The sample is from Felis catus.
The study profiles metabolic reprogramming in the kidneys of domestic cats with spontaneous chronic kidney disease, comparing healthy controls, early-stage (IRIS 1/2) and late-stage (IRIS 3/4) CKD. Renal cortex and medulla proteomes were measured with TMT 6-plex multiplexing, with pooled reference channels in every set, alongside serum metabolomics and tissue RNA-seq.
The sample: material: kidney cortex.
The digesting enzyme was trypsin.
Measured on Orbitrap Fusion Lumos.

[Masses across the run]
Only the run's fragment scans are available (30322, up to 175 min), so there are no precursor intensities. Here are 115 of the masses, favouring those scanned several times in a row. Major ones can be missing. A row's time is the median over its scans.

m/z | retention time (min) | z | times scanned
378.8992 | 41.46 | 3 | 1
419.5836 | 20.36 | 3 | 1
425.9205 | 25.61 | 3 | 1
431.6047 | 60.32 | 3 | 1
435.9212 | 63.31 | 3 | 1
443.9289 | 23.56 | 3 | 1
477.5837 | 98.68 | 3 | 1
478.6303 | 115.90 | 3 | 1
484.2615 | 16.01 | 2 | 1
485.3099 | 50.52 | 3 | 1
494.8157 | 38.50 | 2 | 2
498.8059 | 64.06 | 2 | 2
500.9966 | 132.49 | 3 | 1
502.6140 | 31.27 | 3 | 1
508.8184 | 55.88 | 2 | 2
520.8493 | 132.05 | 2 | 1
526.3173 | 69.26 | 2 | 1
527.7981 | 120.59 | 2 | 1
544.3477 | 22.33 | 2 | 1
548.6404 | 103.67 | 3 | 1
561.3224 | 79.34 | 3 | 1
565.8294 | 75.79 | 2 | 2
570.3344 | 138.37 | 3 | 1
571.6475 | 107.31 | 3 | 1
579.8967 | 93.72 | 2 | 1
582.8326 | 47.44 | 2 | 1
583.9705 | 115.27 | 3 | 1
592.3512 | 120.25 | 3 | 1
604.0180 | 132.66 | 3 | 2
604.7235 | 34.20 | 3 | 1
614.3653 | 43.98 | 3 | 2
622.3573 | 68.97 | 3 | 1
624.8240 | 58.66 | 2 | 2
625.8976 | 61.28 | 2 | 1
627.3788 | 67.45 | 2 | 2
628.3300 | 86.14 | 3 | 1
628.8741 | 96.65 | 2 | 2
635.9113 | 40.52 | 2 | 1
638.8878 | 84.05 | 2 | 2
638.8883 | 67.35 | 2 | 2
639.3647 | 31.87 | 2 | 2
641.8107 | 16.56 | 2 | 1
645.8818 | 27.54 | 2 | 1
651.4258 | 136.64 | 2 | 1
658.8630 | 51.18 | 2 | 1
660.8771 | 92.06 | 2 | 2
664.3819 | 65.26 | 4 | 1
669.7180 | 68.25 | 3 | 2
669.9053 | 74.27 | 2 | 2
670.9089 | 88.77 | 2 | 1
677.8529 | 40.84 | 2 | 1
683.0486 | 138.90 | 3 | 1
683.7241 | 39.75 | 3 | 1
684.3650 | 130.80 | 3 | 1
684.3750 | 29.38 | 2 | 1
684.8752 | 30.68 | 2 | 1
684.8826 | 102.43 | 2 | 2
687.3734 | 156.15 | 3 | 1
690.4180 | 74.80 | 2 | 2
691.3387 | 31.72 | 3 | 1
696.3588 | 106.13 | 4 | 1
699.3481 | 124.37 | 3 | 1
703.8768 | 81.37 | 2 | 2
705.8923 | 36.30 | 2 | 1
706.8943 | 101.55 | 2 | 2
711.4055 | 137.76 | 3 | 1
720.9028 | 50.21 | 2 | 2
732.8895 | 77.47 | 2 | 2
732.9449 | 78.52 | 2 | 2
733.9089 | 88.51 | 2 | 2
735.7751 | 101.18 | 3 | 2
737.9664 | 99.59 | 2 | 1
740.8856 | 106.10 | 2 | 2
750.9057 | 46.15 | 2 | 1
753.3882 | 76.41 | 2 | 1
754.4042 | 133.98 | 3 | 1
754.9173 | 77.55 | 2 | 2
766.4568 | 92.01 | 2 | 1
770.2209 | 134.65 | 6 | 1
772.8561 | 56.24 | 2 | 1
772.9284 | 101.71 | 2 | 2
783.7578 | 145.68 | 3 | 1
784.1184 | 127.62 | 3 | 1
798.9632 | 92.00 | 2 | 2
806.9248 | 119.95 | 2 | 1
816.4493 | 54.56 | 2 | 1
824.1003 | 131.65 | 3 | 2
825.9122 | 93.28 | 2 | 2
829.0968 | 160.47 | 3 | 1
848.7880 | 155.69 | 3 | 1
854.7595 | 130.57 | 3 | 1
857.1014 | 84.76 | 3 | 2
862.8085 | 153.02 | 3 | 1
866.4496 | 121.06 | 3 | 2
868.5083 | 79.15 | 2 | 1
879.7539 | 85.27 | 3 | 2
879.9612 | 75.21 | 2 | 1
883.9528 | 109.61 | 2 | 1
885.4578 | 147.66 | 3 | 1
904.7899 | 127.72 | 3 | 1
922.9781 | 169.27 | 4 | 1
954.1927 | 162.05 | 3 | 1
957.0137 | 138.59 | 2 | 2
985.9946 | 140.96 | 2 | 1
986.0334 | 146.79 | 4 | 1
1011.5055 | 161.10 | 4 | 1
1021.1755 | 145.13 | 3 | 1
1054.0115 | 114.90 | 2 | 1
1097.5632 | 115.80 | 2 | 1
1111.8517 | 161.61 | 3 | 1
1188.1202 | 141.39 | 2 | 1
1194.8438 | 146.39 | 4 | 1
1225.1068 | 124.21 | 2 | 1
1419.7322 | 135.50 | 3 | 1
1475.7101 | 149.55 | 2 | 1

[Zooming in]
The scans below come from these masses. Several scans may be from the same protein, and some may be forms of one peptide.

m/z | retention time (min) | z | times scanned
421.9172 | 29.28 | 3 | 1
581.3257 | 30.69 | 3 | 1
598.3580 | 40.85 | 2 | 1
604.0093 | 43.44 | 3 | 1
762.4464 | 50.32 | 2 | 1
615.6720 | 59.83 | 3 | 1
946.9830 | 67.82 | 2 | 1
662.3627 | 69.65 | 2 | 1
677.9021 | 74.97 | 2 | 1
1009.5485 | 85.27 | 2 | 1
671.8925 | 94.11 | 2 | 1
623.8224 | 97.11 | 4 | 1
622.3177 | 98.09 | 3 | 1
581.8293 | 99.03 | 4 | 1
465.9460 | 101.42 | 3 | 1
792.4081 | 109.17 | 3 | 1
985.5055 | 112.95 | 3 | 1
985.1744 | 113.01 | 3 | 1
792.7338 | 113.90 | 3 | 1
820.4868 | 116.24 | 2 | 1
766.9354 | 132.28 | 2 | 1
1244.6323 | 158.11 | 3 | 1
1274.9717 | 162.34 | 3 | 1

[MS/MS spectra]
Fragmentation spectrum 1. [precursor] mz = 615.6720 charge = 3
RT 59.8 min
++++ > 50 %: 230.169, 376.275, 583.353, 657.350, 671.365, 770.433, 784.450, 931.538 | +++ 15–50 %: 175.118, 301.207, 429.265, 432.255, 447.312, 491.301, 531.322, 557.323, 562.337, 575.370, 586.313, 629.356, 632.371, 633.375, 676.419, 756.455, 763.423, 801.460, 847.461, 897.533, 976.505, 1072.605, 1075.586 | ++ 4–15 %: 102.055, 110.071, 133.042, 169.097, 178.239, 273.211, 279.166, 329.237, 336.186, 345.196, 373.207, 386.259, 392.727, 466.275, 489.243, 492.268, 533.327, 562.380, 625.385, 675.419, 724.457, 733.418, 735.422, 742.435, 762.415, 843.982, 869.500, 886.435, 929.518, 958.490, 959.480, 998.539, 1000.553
Proposed peptide: (tmt)-ANGGGALVENTTVGISR
Probability correct: 0.99
Other possibilities: none
Fragment ions: imm E 102.055; y1 175.118; tag ion 230.169; a1 273.211; b1 301.207; y4 432.255; y5 531.322; b5 586.313; a6 629.356; y6 632.371; b6 657.350; y7 733.418; a7 742.435; b7 770.433; y8 847.461; b8 869.500; y9-H2O 958.490; y9-NH3 959.480; y9 976.505; b9 998.539

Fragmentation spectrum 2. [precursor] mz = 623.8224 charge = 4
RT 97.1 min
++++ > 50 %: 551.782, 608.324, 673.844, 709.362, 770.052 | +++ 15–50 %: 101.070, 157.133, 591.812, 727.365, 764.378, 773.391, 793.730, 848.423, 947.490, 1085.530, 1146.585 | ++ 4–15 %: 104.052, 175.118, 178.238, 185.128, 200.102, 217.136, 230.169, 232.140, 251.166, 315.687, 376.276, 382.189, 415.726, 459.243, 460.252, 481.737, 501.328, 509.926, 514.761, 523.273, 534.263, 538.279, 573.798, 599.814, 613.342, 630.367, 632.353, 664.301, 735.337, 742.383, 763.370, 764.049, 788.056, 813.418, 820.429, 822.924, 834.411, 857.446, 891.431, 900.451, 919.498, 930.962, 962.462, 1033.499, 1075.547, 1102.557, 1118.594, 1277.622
Proposed peptide: LAQYRSEVQAMLGQSAEELRGR
Probability correct: 0.99
Other possibilities: none
Fragment ions: imm Q 101.070; imm M 104.052; a2 157.133; y1 175.118; b2 185.128; internal AQ 200.102; y2 232.140; y4++ 251.166; y5++ 315.687; y7++ 415.726; y8++ 459.243; y4 501.328; y9-NH3++ 514.761; y9++ 523.273; b9++ 538.279; y10++ 551.782; b10++ 573.798; y11-NH3++ 599.814; y11++ 608.324; y5-NH3 613.342; y5 630.367; b5 632.353; y12++ 673.844; y13++ 709.362; y19+++ 727.365; y6-NH3 742.383; y20+++ 770.052; y14++ 773.391; y21+++ 793.730; y7-NH3 813.418; a7 820.429; y15++ 822.924; b7 848.423; y8-NH3 900.451; a8 919.498; y17++ 930.962; b8 947.490; b9 1075.547; y10-NH3 1085.530; y10 1102.557; a10 1118.594; b10 1146.585; b11 1277.622

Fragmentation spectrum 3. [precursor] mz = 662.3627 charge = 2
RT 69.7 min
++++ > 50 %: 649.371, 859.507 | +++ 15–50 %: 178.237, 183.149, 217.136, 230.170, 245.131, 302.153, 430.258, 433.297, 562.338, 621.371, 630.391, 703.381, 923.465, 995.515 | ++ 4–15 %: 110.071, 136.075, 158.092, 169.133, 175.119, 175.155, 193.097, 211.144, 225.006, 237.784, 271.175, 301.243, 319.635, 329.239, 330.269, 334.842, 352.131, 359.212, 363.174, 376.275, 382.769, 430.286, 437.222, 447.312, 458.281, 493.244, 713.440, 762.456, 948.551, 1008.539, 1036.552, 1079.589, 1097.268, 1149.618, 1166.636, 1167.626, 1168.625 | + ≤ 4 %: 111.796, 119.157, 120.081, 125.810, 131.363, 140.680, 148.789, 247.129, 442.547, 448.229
Proposed peptide: LMGYPLSEGK(tmt)
Probability correct: 0.99
Other possibilities: none
Fragment ions: imm Y 136.075; internal PL-CO 183.149; internal PL 211.144; a2 217.136; tag ion 230.170; b2 245.131; b3 302.153; internal MGY 352.131; y1 376.275; y6++ 430.258; y2 433.297; y3 562.338; y4 649.371; y5 762.456; y6 859.507; y8 1079.589

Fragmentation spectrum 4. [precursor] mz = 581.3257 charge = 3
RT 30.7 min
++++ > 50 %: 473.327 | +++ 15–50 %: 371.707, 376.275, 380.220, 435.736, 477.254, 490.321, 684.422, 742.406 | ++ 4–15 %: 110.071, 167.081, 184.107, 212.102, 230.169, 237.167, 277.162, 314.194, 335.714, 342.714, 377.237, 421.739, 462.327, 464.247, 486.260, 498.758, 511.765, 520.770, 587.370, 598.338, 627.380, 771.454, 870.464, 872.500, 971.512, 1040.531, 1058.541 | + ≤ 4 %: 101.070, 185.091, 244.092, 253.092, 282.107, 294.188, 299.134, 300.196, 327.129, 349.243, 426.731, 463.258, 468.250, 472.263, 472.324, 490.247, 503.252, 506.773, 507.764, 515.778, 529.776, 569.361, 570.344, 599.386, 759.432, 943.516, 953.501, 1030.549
Proposed peptide: (tmt)-RSLPSGGPGSLQAER isolated at M+1
Probability correct: 0.60
Other possibilities: none
Fragment ions: imm Q 101.070; y7-H2O++ 371.707; b5-NH3++ 377.237; y10-H2O++ 477.254; y10++ 486.260; y11-H2O++ 520.770; y11++ 529.776; y5-H2O 598.338; y7-H2O 742.406; y10-H2O 953.501; y10 971.512; y11-H2O 1040.531; y11 1058.541

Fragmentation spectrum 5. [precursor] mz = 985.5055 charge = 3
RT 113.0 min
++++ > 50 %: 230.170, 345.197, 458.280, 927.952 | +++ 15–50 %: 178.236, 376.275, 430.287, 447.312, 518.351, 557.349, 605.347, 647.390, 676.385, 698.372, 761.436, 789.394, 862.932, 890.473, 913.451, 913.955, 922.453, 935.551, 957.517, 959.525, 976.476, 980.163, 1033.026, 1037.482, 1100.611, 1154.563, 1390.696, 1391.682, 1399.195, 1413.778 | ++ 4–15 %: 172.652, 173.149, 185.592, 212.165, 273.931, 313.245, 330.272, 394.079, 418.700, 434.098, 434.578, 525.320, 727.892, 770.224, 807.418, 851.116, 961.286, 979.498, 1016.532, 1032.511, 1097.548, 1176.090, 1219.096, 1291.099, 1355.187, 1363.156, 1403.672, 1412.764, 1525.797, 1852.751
Proposed peptide: (tmt)-DIFAMDDK(tmt)SEN(deam)EPIENEAAK(tmt)
Probability correct: 0.65
Other possibilities: (tmt)-DIFAMDDK(tmt)SENEPIENEAAK(tmt) isolated at M+1, 0.15
Fragment ions (first sequence): tag ion 230.170; b1 345.197; y1 376.275; a2 430.287; y2 447.312; b2 458.280; y3 518.351; b3 605.347; y4 647.390; b4 676.385; y5 761.436; b5 807.418; y6 890.473; b6 922.453; b12++ 927.952; y13++ 959.525; b13++ 976.476; prec-H2O+++ 979.498; b14++ 1033.026; b7 1037.482; b15++ 1097.548; y8 1100.611; b16++ 1154.563; b17++ 1219.096

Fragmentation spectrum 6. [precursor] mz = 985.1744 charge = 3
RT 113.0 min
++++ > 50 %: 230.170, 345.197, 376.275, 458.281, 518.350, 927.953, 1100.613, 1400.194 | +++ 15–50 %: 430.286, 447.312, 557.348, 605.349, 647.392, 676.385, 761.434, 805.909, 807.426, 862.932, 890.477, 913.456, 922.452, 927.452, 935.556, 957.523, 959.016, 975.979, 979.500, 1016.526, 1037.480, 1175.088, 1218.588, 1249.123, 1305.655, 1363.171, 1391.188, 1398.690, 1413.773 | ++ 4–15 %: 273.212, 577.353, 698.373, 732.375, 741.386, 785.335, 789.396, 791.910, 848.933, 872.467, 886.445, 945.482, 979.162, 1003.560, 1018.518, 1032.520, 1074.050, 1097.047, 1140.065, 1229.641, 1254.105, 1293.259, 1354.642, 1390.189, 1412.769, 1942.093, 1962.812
Proposed peptide: (tmt)-DIFAMDDK(tmt)SENEPIENEAAK(tmt)
Probability correct: 0.99
Other possibilities: none
Fragment ions: tag ion 230.170; b1 345.197; y1 376.275; a2 430.286; y2 447.312; b2 458.281; y3 518.350; a3 577.353; b3 605.349; y4 647.392; b4 676.385; b9++ 741.386; y5 761.434; b10++ 805.909; b5 807.426; b11++ 862.932; y6-H2O 872.467; y6 890.477; b6 922.452; b12++ 927.452; b12++ M+1 927.953; y13++ 959.016; b13++ 975.979; prec-H2O+++ 979.162; prec-NH3+++ 979.500; y7 1003.560; y14++ 1016.526; b14++ 1032.520; b7 1037.480; y15++ 1074.050; b15++ 1097.047; y8 1100.613; y17++ 1175.088; b17++ 1218.588; b18++ 1254.105

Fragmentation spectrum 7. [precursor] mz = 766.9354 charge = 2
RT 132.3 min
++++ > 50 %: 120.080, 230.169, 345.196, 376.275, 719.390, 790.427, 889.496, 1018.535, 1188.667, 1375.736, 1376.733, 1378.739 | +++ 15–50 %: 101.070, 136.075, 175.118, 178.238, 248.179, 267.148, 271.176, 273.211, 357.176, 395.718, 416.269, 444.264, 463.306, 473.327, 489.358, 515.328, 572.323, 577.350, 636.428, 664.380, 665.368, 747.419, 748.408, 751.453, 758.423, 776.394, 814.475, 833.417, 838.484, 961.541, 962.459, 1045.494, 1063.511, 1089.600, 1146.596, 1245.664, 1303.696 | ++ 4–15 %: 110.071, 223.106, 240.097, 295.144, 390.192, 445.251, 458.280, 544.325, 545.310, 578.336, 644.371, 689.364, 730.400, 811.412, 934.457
Proposed peptide: (tmt)-DVQFAVEQVLR
Probability correct: 0.99
Other possibilities: none
Fragment ions: imm Q 101.070; imm F 120.080; y1 175.118; tag ion 230.169; y2-NH3 271.176; b1 345.196; internal VEQ 357.176; a2 416.269; b2 444.264; y4 515.328; a3 544.325; b3 572.323; y5 644.371; b4 719.390; prec-NH3++ 758.423; b5 790.427; y7 814.475; b6 889.496; y8 961.541; b7 1018.535; y9 1089.600; b8 1146.596; y10 1188.667; b9 1245.664

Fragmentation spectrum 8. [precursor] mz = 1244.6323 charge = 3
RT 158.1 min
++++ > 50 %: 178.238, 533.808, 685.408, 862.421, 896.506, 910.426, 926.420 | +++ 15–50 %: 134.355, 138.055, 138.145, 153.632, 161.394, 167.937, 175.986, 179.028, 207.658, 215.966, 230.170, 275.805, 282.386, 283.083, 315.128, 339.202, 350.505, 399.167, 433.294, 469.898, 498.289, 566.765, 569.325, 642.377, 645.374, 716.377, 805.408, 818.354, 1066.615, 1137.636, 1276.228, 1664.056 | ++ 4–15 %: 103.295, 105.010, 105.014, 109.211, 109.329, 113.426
Proposed peptide: (tmt)-VLQDPNVAAFM(ox)VEPIQGEAGVVVPDPGYMMGVR isolated at M+1
Probability correct: 0.50
Other possibilities: none
Fragment ions: tag ion 230.170; internal QGE 315.128; internal PIQ 339.202; b4 685.408; b6 896.506; y8 910.426; b8 1066.615; b9 1137.636

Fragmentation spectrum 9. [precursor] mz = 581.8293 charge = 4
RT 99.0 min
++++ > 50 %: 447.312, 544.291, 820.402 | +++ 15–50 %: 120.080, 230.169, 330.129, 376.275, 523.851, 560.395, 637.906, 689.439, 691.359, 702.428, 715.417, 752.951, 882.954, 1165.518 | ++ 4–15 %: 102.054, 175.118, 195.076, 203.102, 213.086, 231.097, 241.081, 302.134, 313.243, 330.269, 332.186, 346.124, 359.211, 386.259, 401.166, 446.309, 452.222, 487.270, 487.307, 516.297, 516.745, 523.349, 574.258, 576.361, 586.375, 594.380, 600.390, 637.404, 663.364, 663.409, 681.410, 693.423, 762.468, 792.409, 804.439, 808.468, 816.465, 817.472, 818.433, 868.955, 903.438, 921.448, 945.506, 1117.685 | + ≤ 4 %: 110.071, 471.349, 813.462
Proposed peptide: (tmt)-EQGFETEDIK(tmt)EIAK(tmt)
Probability correct: 0.99
Other possibilities: none
Fragment ions: imm E 102.054; imm F 120.080; internal ET-CO 203.102; internal ET-H2O 213.086; tag ion 230.169; internal ET 231.097; internal TED 346.124; b1 359.211; y1 376.275; y2 447.312; internal IK(tmt) 471.349; b2 487.270; internal K(tmt)E 487.307; a3 516.297; y5++ 523.851; b3 544.291; y3 560.395; internal DIK(tmt) 586.375; internal IK(tmt)E 600.390; y7++ 637.906; a4 663.364; y4 689.439; b4 691.359; y8-H2O++ 693.423; y8++ 702.428; internal EDIK(tmt) 715.417; y9++ 752.951; a5 792.409; y10-H2O++ 808.468; y10++ 817.472; b10++ 818.433; b5 820.402; b11++ 882.954; b6-H2O 903.438; b6 921.448; b8 1165.518

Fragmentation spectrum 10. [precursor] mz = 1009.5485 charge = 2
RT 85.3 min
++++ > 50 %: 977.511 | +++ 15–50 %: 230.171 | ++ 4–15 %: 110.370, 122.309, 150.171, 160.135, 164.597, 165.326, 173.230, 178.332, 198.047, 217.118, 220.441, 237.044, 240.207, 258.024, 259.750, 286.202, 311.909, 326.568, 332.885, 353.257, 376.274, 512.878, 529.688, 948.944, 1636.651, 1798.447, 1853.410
Proposed peptide: unassigned

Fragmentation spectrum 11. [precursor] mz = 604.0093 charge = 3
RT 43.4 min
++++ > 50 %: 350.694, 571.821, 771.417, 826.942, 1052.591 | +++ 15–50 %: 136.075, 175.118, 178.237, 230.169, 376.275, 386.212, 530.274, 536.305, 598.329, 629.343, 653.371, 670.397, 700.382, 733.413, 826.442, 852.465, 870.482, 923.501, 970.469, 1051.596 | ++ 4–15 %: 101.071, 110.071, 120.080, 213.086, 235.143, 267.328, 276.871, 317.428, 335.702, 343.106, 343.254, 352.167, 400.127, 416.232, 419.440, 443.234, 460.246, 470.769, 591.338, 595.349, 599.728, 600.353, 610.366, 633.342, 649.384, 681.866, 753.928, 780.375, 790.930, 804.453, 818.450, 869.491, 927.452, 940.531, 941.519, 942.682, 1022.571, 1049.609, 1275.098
Proposed peptide: (tmt)-N(deam)ANVAAVAAQPLRER
Probability correct: 0.98
Other possibilities: none
Fragment ions: imm Q 101.071; y1 175.118; tag ion 230.169; y5++ 335.702; b2 416.232; y3-NH3 443.234; y8++ 470.769; b3 530.274; y11++ 591.338; prec-NH3+++ 598.329; b4 629.343; y5-NH3 653.371; y5 670.397; b5 700.382; y14++ 733.413; b13++ 753.928; b6 771.417; b14++ 818.450; y7 869.491; b7 870.482; y8 940.531; b8 941.519; y9-NH3 1022.571

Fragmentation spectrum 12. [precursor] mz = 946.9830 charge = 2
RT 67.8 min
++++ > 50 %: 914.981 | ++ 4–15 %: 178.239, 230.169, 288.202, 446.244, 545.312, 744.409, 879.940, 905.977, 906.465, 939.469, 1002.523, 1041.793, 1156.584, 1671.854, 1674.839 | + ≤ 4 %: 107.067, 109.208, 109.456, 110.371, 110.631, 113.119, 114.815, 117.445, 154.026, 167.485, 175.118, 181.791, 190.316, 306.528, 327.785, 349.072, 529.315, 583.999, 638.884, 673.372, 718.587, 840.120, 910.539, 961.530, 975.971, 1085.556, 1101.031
Proposed peptide: (tmt)-SEVQAM(ox)LGQSAEELR
Probability correct: 0.90
Other possibilities: none
Fragment ions: y1 175.118; tag ion 230.169; y2 288.202; b2 446.244; b3 545.312; b4 673.372; b5 744.409; prec-CH4SO++ 914.981; y9 1002.523; y10-CH4SO 1085.556; y11-CH4SO 1156.584

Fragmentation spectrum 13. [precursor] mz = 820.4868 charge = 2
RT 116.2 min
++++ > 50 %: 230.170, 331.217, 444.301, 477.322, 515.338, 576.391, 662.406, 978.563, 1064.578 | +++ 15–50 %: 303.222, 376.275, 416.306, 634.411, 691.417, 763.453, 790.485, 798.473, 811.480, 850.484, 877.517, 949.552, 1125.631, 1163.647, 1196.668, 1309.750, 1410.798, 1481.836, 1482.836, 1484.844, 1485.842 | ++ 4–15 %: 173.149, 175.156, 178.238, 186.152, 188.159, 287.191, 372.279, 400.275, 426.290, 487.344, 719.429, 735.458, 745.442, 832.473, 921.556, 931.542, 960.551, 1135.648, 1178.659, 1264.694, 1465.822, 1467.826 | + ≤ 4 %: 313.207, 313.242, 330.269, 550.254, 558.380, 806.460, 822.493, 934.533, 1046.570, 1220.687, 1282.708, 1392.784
Proposed peptide: (tmt)-TLAFTSVDVTK(tmt)
Probability correct: 0.99
Other possibilities: none
Fragment ions: tag ion 230.170; a1 303.222; b1 331.217; y1 376.275; a2 416.306; b2-H2O 426.290; b2 444.301; y2 477.322; a3 487.344; b3 515.338; y3-H2O 558.380; y3 576.391; a4 634.411; b4 662.406; y4 691.417; a5 735.458; b5-H2O 745.442; b5 763.453; y5 790.485; prec-H2O++ 811.480; a6 822.493; b6-H2O 832.473; b6 850.484; y6 877.517; a7 921.556; b7-H2O 931.542; b7 949.552; y7-H2O 960.551; y7 978.563; b8-H2O 1046.570; b8 1064.578; y8 1125.631; a9 1135.648; b9 1163.647; y9-H2O 1178.659; y9 1196.668; b10 1264.694; y10 1309.750

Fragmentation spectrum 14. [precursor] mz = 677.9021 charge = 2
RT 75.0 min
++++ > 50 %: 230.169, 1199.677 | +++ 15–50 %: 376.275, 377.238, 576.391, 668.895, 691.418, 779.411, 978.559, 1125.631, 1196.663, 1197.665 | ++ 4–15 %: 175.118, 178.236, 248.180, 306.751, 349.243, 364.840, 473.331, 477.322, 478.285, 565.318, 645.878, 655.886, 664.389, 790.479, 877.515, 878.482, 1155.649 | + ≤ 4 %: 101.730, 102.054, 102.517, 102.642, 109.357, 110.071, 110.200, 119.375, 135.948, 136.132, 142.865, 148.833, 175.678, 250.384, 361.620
Against scan 13, this peptide measures about 285.17 Da lighter. The peaks in common include scan 13's y1, y2, y3, y4, y5, y6 and y7. Shifted by that mass: scan 13's b4 to 377.238 (b1 here), b5 to 478.285 (b2 here), b6 to 565.318 (b3 here), b7 to 664.389 (b4 here), b8 to 779.411 (b5 here).
Proposed peptide: (tmt)-FTSVDVTK(tmt)
Probability correct: 0.99
Other possibilities: none
Fragment ions: tag ion 230.169; a1 349.243; y1 376.275; b1 377.238; y2 477.322; b2 478.285; b3 565.318; y3 576.391; b4 664.389; prec-H2O++ 668.895; y4 691.418; b5 779.411; y5 790.479; y6 877.515; b6 878.482; y7 978.559

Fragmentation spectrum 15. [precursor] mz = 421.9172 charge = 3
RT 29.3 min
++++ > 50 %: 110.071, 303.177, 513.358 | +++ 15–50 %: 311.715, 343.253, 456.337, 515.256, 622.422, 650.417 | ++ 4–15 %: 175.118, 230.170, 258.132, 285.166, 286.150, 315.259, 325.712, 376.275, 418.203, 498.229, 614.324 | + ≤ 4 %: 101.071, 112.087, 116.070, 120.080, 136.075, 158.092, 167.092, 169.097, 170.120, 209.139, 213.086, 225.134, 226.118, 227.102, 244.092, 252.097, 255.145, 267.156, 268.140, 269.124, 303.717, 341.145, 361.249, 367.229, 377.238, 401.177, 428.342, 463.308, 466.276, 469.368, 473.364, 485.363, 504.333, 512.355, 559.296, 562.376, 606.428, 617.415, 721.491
Proposed peptide: (tmt)-LIGHVPDQR
Probability correct: 0.99
Other possibilities: none
Fragment ions: imm Q 101.071; imm H 110.071; imm R-NH3 112.087; y1-NH3 158.092; y1 175.118; internal PD 213.086; tag ion 230.170; internal DQ 244.092; y4++ 258.132; y2-H2O 285.166; y2-NH3 286.150; y2 303.177; a1 315.259; b4++ 325.712; internal PDQ 341.145; b1 343.253; y3-NH3 401.177; y3 418.203; a2 428.342; b2 456.337; a3 485.363; y4-NH3 498.229; b3 513.358; y4 515.256; y5 614.324; a4 622.422; b4 650.417

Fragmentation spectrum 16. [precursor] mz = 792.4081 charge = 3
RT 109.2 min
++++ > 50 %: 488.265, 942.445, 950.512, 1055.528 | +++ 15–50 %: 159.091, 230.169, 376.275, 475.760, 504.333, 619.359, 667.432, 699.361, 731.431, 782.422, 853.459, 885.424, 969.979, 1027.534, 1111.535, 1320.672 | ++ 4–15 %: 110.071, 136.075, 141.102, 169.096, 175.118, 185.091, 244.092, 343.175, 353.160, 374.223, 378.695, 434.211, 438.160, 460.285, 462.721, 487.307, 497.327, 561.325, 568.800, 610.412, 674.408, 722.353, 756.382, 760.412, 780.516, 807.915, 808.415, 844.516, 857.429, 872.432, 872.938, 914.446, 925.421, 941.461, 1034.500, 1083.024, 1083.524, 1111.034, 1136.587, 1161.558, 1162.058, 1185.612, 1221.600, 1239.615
Proposed peptide: (tmt)-SGNPNGEGLPSWPAYDQK(tmt)
Probability correct: 0.99
Other possibilities: none
Fragment ions: imm Y 136.075; internal PA-CO 141.102; imm W 159.091; internal PA 169.096; internal PS 185.091; tag ion 230.169; internal DQ 244.092; b2 374.223; y1 376.275; y6++ 475.760; y2-NH3 487.307; b3 488.265; y2 504.333; y7++ 568.800; y3 619.359; b5 699.361; b6 756.382; y4 782.422; y5 853.459; a7 857.429; b7 885.424; a8 914.446; b8-NH3 925.421; b8 942.445; y6 950.512; a9 1027.534; b9 1055.528; y7 1136.587; b11-H2O 1221.600; b11 1239.615; y9 1320.672
Probable co-eluting peptide: (tmt)-M(ox)LALGITGPEGHELC(cam)RPEAVEAEATLR (4+), giving y1 175.118; y4 460.285; b3 561.325; b4 674.408; b5 731.431; b6 844.516; y11 1185.612

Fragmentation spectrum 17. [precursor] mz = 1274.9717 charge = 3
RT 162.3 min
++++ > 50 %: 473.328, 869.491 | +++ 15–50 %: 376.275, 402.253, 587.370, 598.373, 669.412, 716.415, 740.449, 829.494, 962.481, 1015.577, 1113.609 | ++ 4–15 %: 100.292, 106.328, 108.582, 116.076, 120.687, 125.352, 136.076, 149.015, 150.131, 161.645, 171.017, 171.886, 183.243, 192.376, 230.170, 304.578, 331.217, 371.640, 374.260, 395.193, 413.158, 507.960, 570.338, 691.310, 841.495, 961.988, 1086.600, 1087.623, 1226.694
Proposed peptide: (tmt)-TAPVAAEPFLSGTSSNYVEEMYYAWLENPK(tmt)
Probability correct: 0.99
Other possibilities: none
Fragment ions: imm Y 136.076; tag ion 230.170; b1 331.217; a2 374.260; y1 376.275; b2 402.253; y2 473.328; y3-NH3 570.338; y3 587.370; b4 598.373; b5 669.412; y4 716.415; b6 740.449; y5 829.494; a7 841.495; b7 869.491; y6 1015.577; y7 1086.600; b9 1113.609; b10 1226.694

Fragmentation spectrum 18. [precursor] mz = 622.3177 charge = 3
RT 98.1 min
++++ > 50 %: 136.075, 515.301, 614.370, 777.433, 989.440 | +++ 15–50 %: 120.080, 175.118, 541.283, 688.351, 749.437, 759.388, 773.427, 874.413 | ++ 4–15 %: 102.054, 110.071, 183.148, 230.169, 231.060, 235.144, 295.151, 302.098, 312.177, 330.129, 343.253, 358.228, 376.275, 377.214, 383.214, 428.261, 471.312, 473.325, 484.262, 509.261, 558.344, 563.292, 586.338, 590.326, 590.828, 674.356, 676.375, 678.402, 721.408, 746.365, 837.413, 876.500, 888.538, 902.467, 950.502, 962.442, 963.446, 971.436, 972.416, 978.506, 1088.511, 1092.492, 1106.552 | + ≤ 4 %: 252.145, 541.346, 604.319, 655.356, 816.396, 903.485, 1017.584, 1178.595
Proposed peptide: (tmt)-LGDVYVN(deam)DAFGTAHR
Probability correct: 0.40
Other possibilities: none
Fragment ions: imm H 110.071; imm F 120.080; imm Y 136.075; y1 175.118; tag ion 230.169; internal N(deam)D 231.060; y2-NH3 295.151; internal N(deam)DA 302.098; y2 312.177; internal VN(deam)D 330.129; b1 343.253; y3 383.214; y4 484.262; b3 515.301; y5 541.283; b4 614.370; y6 688.351; a5 749.437; y7 759.388; b5 777.433; y8 874.413; b6 876.500; y9-H2O 971.436; y9-NH3 972.416; y9 989.440; y10 1088.511; b8 1106.552

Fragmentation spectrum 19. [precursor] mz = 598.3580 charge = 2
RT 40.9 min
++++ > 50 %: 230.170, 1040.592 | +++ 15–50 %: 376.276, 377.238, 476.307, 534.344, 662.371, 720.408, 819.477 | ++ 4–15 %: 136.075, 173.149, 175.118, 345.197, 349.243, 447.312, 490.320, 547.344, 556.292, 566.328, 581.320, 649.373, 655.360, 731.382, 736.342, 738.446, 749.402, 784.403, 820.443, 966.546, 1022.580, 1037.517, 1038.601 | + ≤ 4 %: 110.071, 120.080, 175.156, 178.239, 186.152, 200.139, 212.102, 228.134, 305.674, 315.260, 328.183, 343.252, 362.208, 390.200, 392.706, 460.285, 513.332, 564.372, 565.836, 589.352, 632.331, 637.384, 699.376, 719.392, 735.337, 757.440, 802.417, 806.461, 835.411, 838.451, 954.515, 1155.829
Proposed peptide: (tmt)-FVADSAK(tmt)
Probability correct: 0.99
Other possibilities: none
Fragment ions: imm F 120.080; tag ion 230.170; a1 349.243; y1 376.276; b1 377.238; y2 447.312; b2 476.307; y3 534.344; b3 547.344; prec-H2O++ 589.352; y4 649.373; b4 662.371; y5 720.408; b5 749.402; y6 819.477; b6 820.443

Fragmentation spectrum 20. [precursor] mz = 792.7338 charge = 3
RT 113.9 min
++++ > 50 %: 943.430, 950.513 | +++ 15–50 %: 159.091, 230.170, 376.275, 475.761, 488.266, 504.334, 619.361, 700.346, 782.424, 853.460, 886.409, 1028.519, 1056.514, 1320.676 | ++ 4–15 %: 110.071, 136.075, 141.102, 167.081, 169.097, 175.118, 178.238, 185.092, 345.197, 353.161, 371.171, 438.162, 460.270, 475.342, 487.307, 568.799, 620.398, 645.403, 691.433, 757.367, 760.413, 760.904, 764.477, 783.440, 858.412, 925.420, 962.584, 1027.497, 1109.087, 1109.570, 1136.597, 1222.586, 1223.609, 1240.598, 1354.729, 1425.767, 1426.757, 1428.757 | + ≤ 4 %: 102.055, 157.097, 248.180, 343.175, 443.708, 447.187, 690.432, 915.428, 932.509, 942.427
Against scan 16, this peptide measures about 0.98 Da heavier. Shared peaks include scan 16's y3, y4, y5, y6, y6++, y7, y7++ and y9. Moved by the same mass: scan 16's b5 to 700.346, b6 to 757.367, b7 to 886.409, b8 to 943.430, b9 to 1056.514.
Proposed peptide: (tmt)-SGNPN(deam)GEGLPSWPAYDQK(tmt)
Probability correct: 0.99
Other possibilities: none
Fragment ions: imm E 102.055; imm Y 136.075; internal PA-CO 141.102; internal PS-CO 157.097; imm W 159.091; internal PS-H2O 167.081; internal PA 169.097; internal PS 185.092; tag ion 230.170; internal PSW-H2O 353.161; internal PSW 371.171; y1 376.275; internal PAYD 447.187; a3 460.270; y6++ 475.761; y2-NH3 487.307; b3 488.266; y2 504.334; y7++ 568.799; y3 619.361; b5 700.346; b6 757.367; y4 782.424; y4 M+1 783.440; y5 853.460; a7 858.412; b7 886.409; a8 915.428; b8-H2O 925.420; y6-H2O 932.509; b8 943.430; y6 950.513; a9 1028.519; b9 1056.514; y7 1136.597; b11-H2O 1222.586; b11-H2O M+1 1223.609; b11 1240.598; y9 1320.676

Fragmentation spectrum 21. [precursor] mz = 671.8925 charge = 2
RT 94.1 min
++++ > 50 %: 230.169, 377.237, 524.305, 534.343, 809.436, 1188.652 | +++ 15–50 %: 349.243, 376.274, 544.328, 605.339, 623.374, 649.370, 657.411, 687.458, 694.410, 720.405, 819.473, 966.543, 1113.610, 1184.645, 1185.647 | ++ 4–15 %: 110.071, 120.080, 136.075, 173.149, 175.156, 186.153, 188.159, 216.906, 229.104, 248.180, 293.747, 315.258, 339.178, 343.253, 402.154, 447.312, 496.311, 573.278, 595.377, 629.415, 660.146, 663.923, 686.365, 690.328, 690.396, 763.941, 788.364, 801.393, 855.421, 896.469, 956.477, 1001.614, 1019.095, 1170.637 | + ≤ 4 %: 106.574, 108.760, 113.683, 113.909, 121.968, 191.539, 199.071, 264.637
Against scan 19, this peptide measures about 147.07 Da heavier. Shared peaks include that scan's b1, y1, y2, y3, y4, y5 and y6. Moved by the same mass: that scan's b2 to 623.374 (b3 here), b3 to 694.410 (b4 here), b4 to 809.436 (b5 here), b5 to 896.469 (b6 here).
Proposed peptide: (tmt)-FFVADSAK(tmt)
Probability correct: 0.99
Other possibilities: none
Fragment ions: imm F 120.080; tag ion 230.169; a1 349.243; y1 376.274; b1 377.237; y2 447.312; a2 496.311; b2 524.305; y3 534.343; a3 595.377; b3 623.374; y4 649.370; b4 694.410; y5 720.405; b5 809.436; y6 819.473; b6 896.469; y7 966.543

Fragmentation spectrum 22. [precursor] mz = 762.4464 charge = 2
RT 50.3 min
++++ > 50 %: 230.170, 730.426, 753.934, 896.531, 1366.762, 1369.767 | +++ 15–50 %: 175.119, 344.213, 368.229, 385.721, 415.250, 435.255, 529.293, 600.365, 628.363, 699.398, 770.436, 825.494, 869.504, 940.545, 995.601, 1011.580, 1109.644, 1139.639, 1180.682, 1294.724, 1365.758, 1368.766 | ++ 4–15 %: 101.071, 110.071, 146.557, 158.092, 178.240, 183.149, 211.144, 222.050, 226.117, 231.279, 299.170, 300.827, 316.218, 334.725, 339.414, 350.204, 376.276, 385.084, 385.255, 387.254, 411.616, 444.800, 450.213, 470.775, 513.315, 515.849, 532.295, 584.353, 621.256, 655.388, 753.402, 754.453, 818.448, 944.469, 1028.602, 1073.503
Proposed peptide: (tmt)-NANVAAVAAQPLR
Probability correct: 0.99
Other possibilities: none
Fragment ions: imm Q 101.071; y1-NH3 158.092; y1 175.119; internal PL-CO 183.149; internal PL 211.144; internal QP 226.117; tag ion 230.170; a1 316.218; b1 344.213; y3-NH3 368.229; y3 385.255; a2 387.254; b2 415.250; y4 513.315; b3 529.293; y5 584.353; a4 600.365; b4 628.363; y6 655.388; b5 699.398; b6-NH3 753.402; prec-NH3++ 753.934; y7 754.453; b6 770.436; y8 825.494; b7 869.504; y9 896.531; b8 940.545; y10 995.601; b9 1011.580; y11 1109.644; b10 1139.639; y12 1180.682

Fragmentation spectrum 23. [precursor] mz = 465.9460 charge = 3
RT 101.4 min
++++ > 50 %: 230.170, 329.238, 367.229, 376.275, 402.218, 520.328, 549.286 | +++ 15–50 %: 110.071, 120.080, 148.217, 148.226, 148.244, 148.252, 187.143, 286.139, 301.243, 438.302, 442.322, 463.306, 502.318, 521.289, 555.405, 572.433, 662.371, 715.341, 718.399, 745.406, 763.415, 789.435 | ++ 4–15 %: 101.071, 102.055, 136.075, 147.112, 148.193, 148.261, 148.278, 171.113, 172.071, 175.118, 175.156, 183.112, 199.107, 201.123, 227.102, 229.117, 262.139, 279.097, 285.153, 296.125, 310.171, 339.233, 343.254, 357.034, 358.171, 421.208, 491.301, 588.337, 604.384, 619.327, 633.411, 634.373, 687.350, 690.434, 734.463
Proposed peptide: (tmt)-GDFITIGSK(tmt)
Probability correct: 0.99
Other possibilities: none
Fragment ions: imm F 120.080; tag ion 230.170; y1 376.275; b2 402.218; y2 463.306; y3-H2O 502.318; y3 520.328; a3 521.289; b3 549.286; y4 633.411; a4 634.373; b4 662.371; y5 734.463; b5-H2O 745.406; b5 763.415

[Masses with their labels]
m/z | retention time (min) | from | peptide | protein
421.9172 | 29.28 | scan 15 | (tmt)-LIGHVPDQR | PCK2
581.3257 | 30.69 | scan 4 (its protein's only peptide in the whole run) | (tmt)-RSLPSGGPGSLQAER isolated at M+1 (uncertain) | IMPDH1, if the peptide is right (rests on one peptide)
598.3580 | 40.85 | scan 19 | (tmt)-FVADSAK(tmt) | SUCLG2
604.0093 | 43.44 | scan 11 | (tmt)-N(deam)ANVAAVAAQPLRER | NOP53
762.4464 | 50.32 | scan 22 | (tmt)-NANVAAVAAQPLR | NOP53
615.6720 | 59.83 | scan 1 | (tmt)-ANGGGALVENTTVGISR | PTER
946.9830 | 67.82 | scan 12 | (tmt)-SEVQAM(ox)LGQSAEELR | NOP53
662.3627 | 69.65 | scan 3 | LMGYPLSEGK(tmt) | CES-K1
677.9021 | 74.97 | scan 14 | (tmt)-FTSVDVTK(tmt) | ACOT13
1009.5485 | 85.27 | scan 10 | no label | -
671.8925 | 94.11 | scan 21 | (tmt)-FFVADSAK(tmt) | SUCLG2
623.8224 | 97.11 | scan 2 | LAQYRSEVQAMLGQSAEELRGR | NOP53
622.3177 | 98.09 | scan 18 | (tmt)-LGDVYVN(deam)DAFGTAHR (only a guess) | PGK1, if the peptide is right
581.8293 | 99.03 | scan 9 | (tmt)-EQGFETEDIK(tmt)EIAK(tmt) | ADK
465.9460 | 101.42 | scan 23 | (tmt)-GDFITIGSK(tmt) | AGK
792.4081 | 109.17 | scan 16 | (tmt)-SGNPNGEGLPSWPAYDQK(tmt) | CES-K1
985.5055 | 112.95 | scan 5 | (tmt)-DIFAMDDK(tmt)SEN(deam)EPIENEAAK(tmt) (uncertain) | SUCLG2, if the peptide is right
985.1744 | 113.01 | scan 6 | (tmt)-DIFAMDDK(tmt)SENEPIENEAAK(tmt) | SUCLG2
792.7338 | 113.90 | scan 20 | (tmt)-SGNPN(deam)GEGLPSWPAYDQK(tmt) | CES-K1
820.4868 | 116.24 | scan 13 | (tmt)-TLAFTSVDVTK(tmt) | ACOT13
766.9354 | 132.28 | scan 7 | (tmt)-DVQFAVEQVLR | RNF123
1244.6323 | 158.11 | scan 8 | (tmt)-VLQDPNVAAFM(ox)VEPIQGEAGVVVPDPGYMMGVR isolated at M+1 (uncertain) | OAT, if the peptide is right
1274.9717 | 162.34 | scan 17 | (tmt)-TAPVAAEPFLSGTSSNYVEEMYYAWLENPK(tmt) | OGDH

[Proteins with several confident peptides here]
- Scans 2, 11, 12 and 22: 4 peptides of Apolipoprotein E (NOP53, A0ABI7Y5R7). These scans cover residues 346-367 and 423-437 of its 519 residues.
- Scans 3, 16 and 20: 2 peptides of Carboxylic ester hydrolase (CES-K1, Q766D7). These scans cover residues 362-371 and 505-522 of its 566 residues.
- Scans 6, 19 and 21: 3 peptides of Succinate--CoA ligase [GDP-forming] subunit beta, mitochondrial (SUCLG2, A0ABI7W7C0). These scans cover residues 59-66 and 272-291 of its 454 residues. Scan 5 may belong here too.
- Scans 13 and 14: 2 peptides of Thioesterase domain-containing protein (ACOT13, A0ABI7ZDU6). These scans cover residues 112-122 of its 145 residues.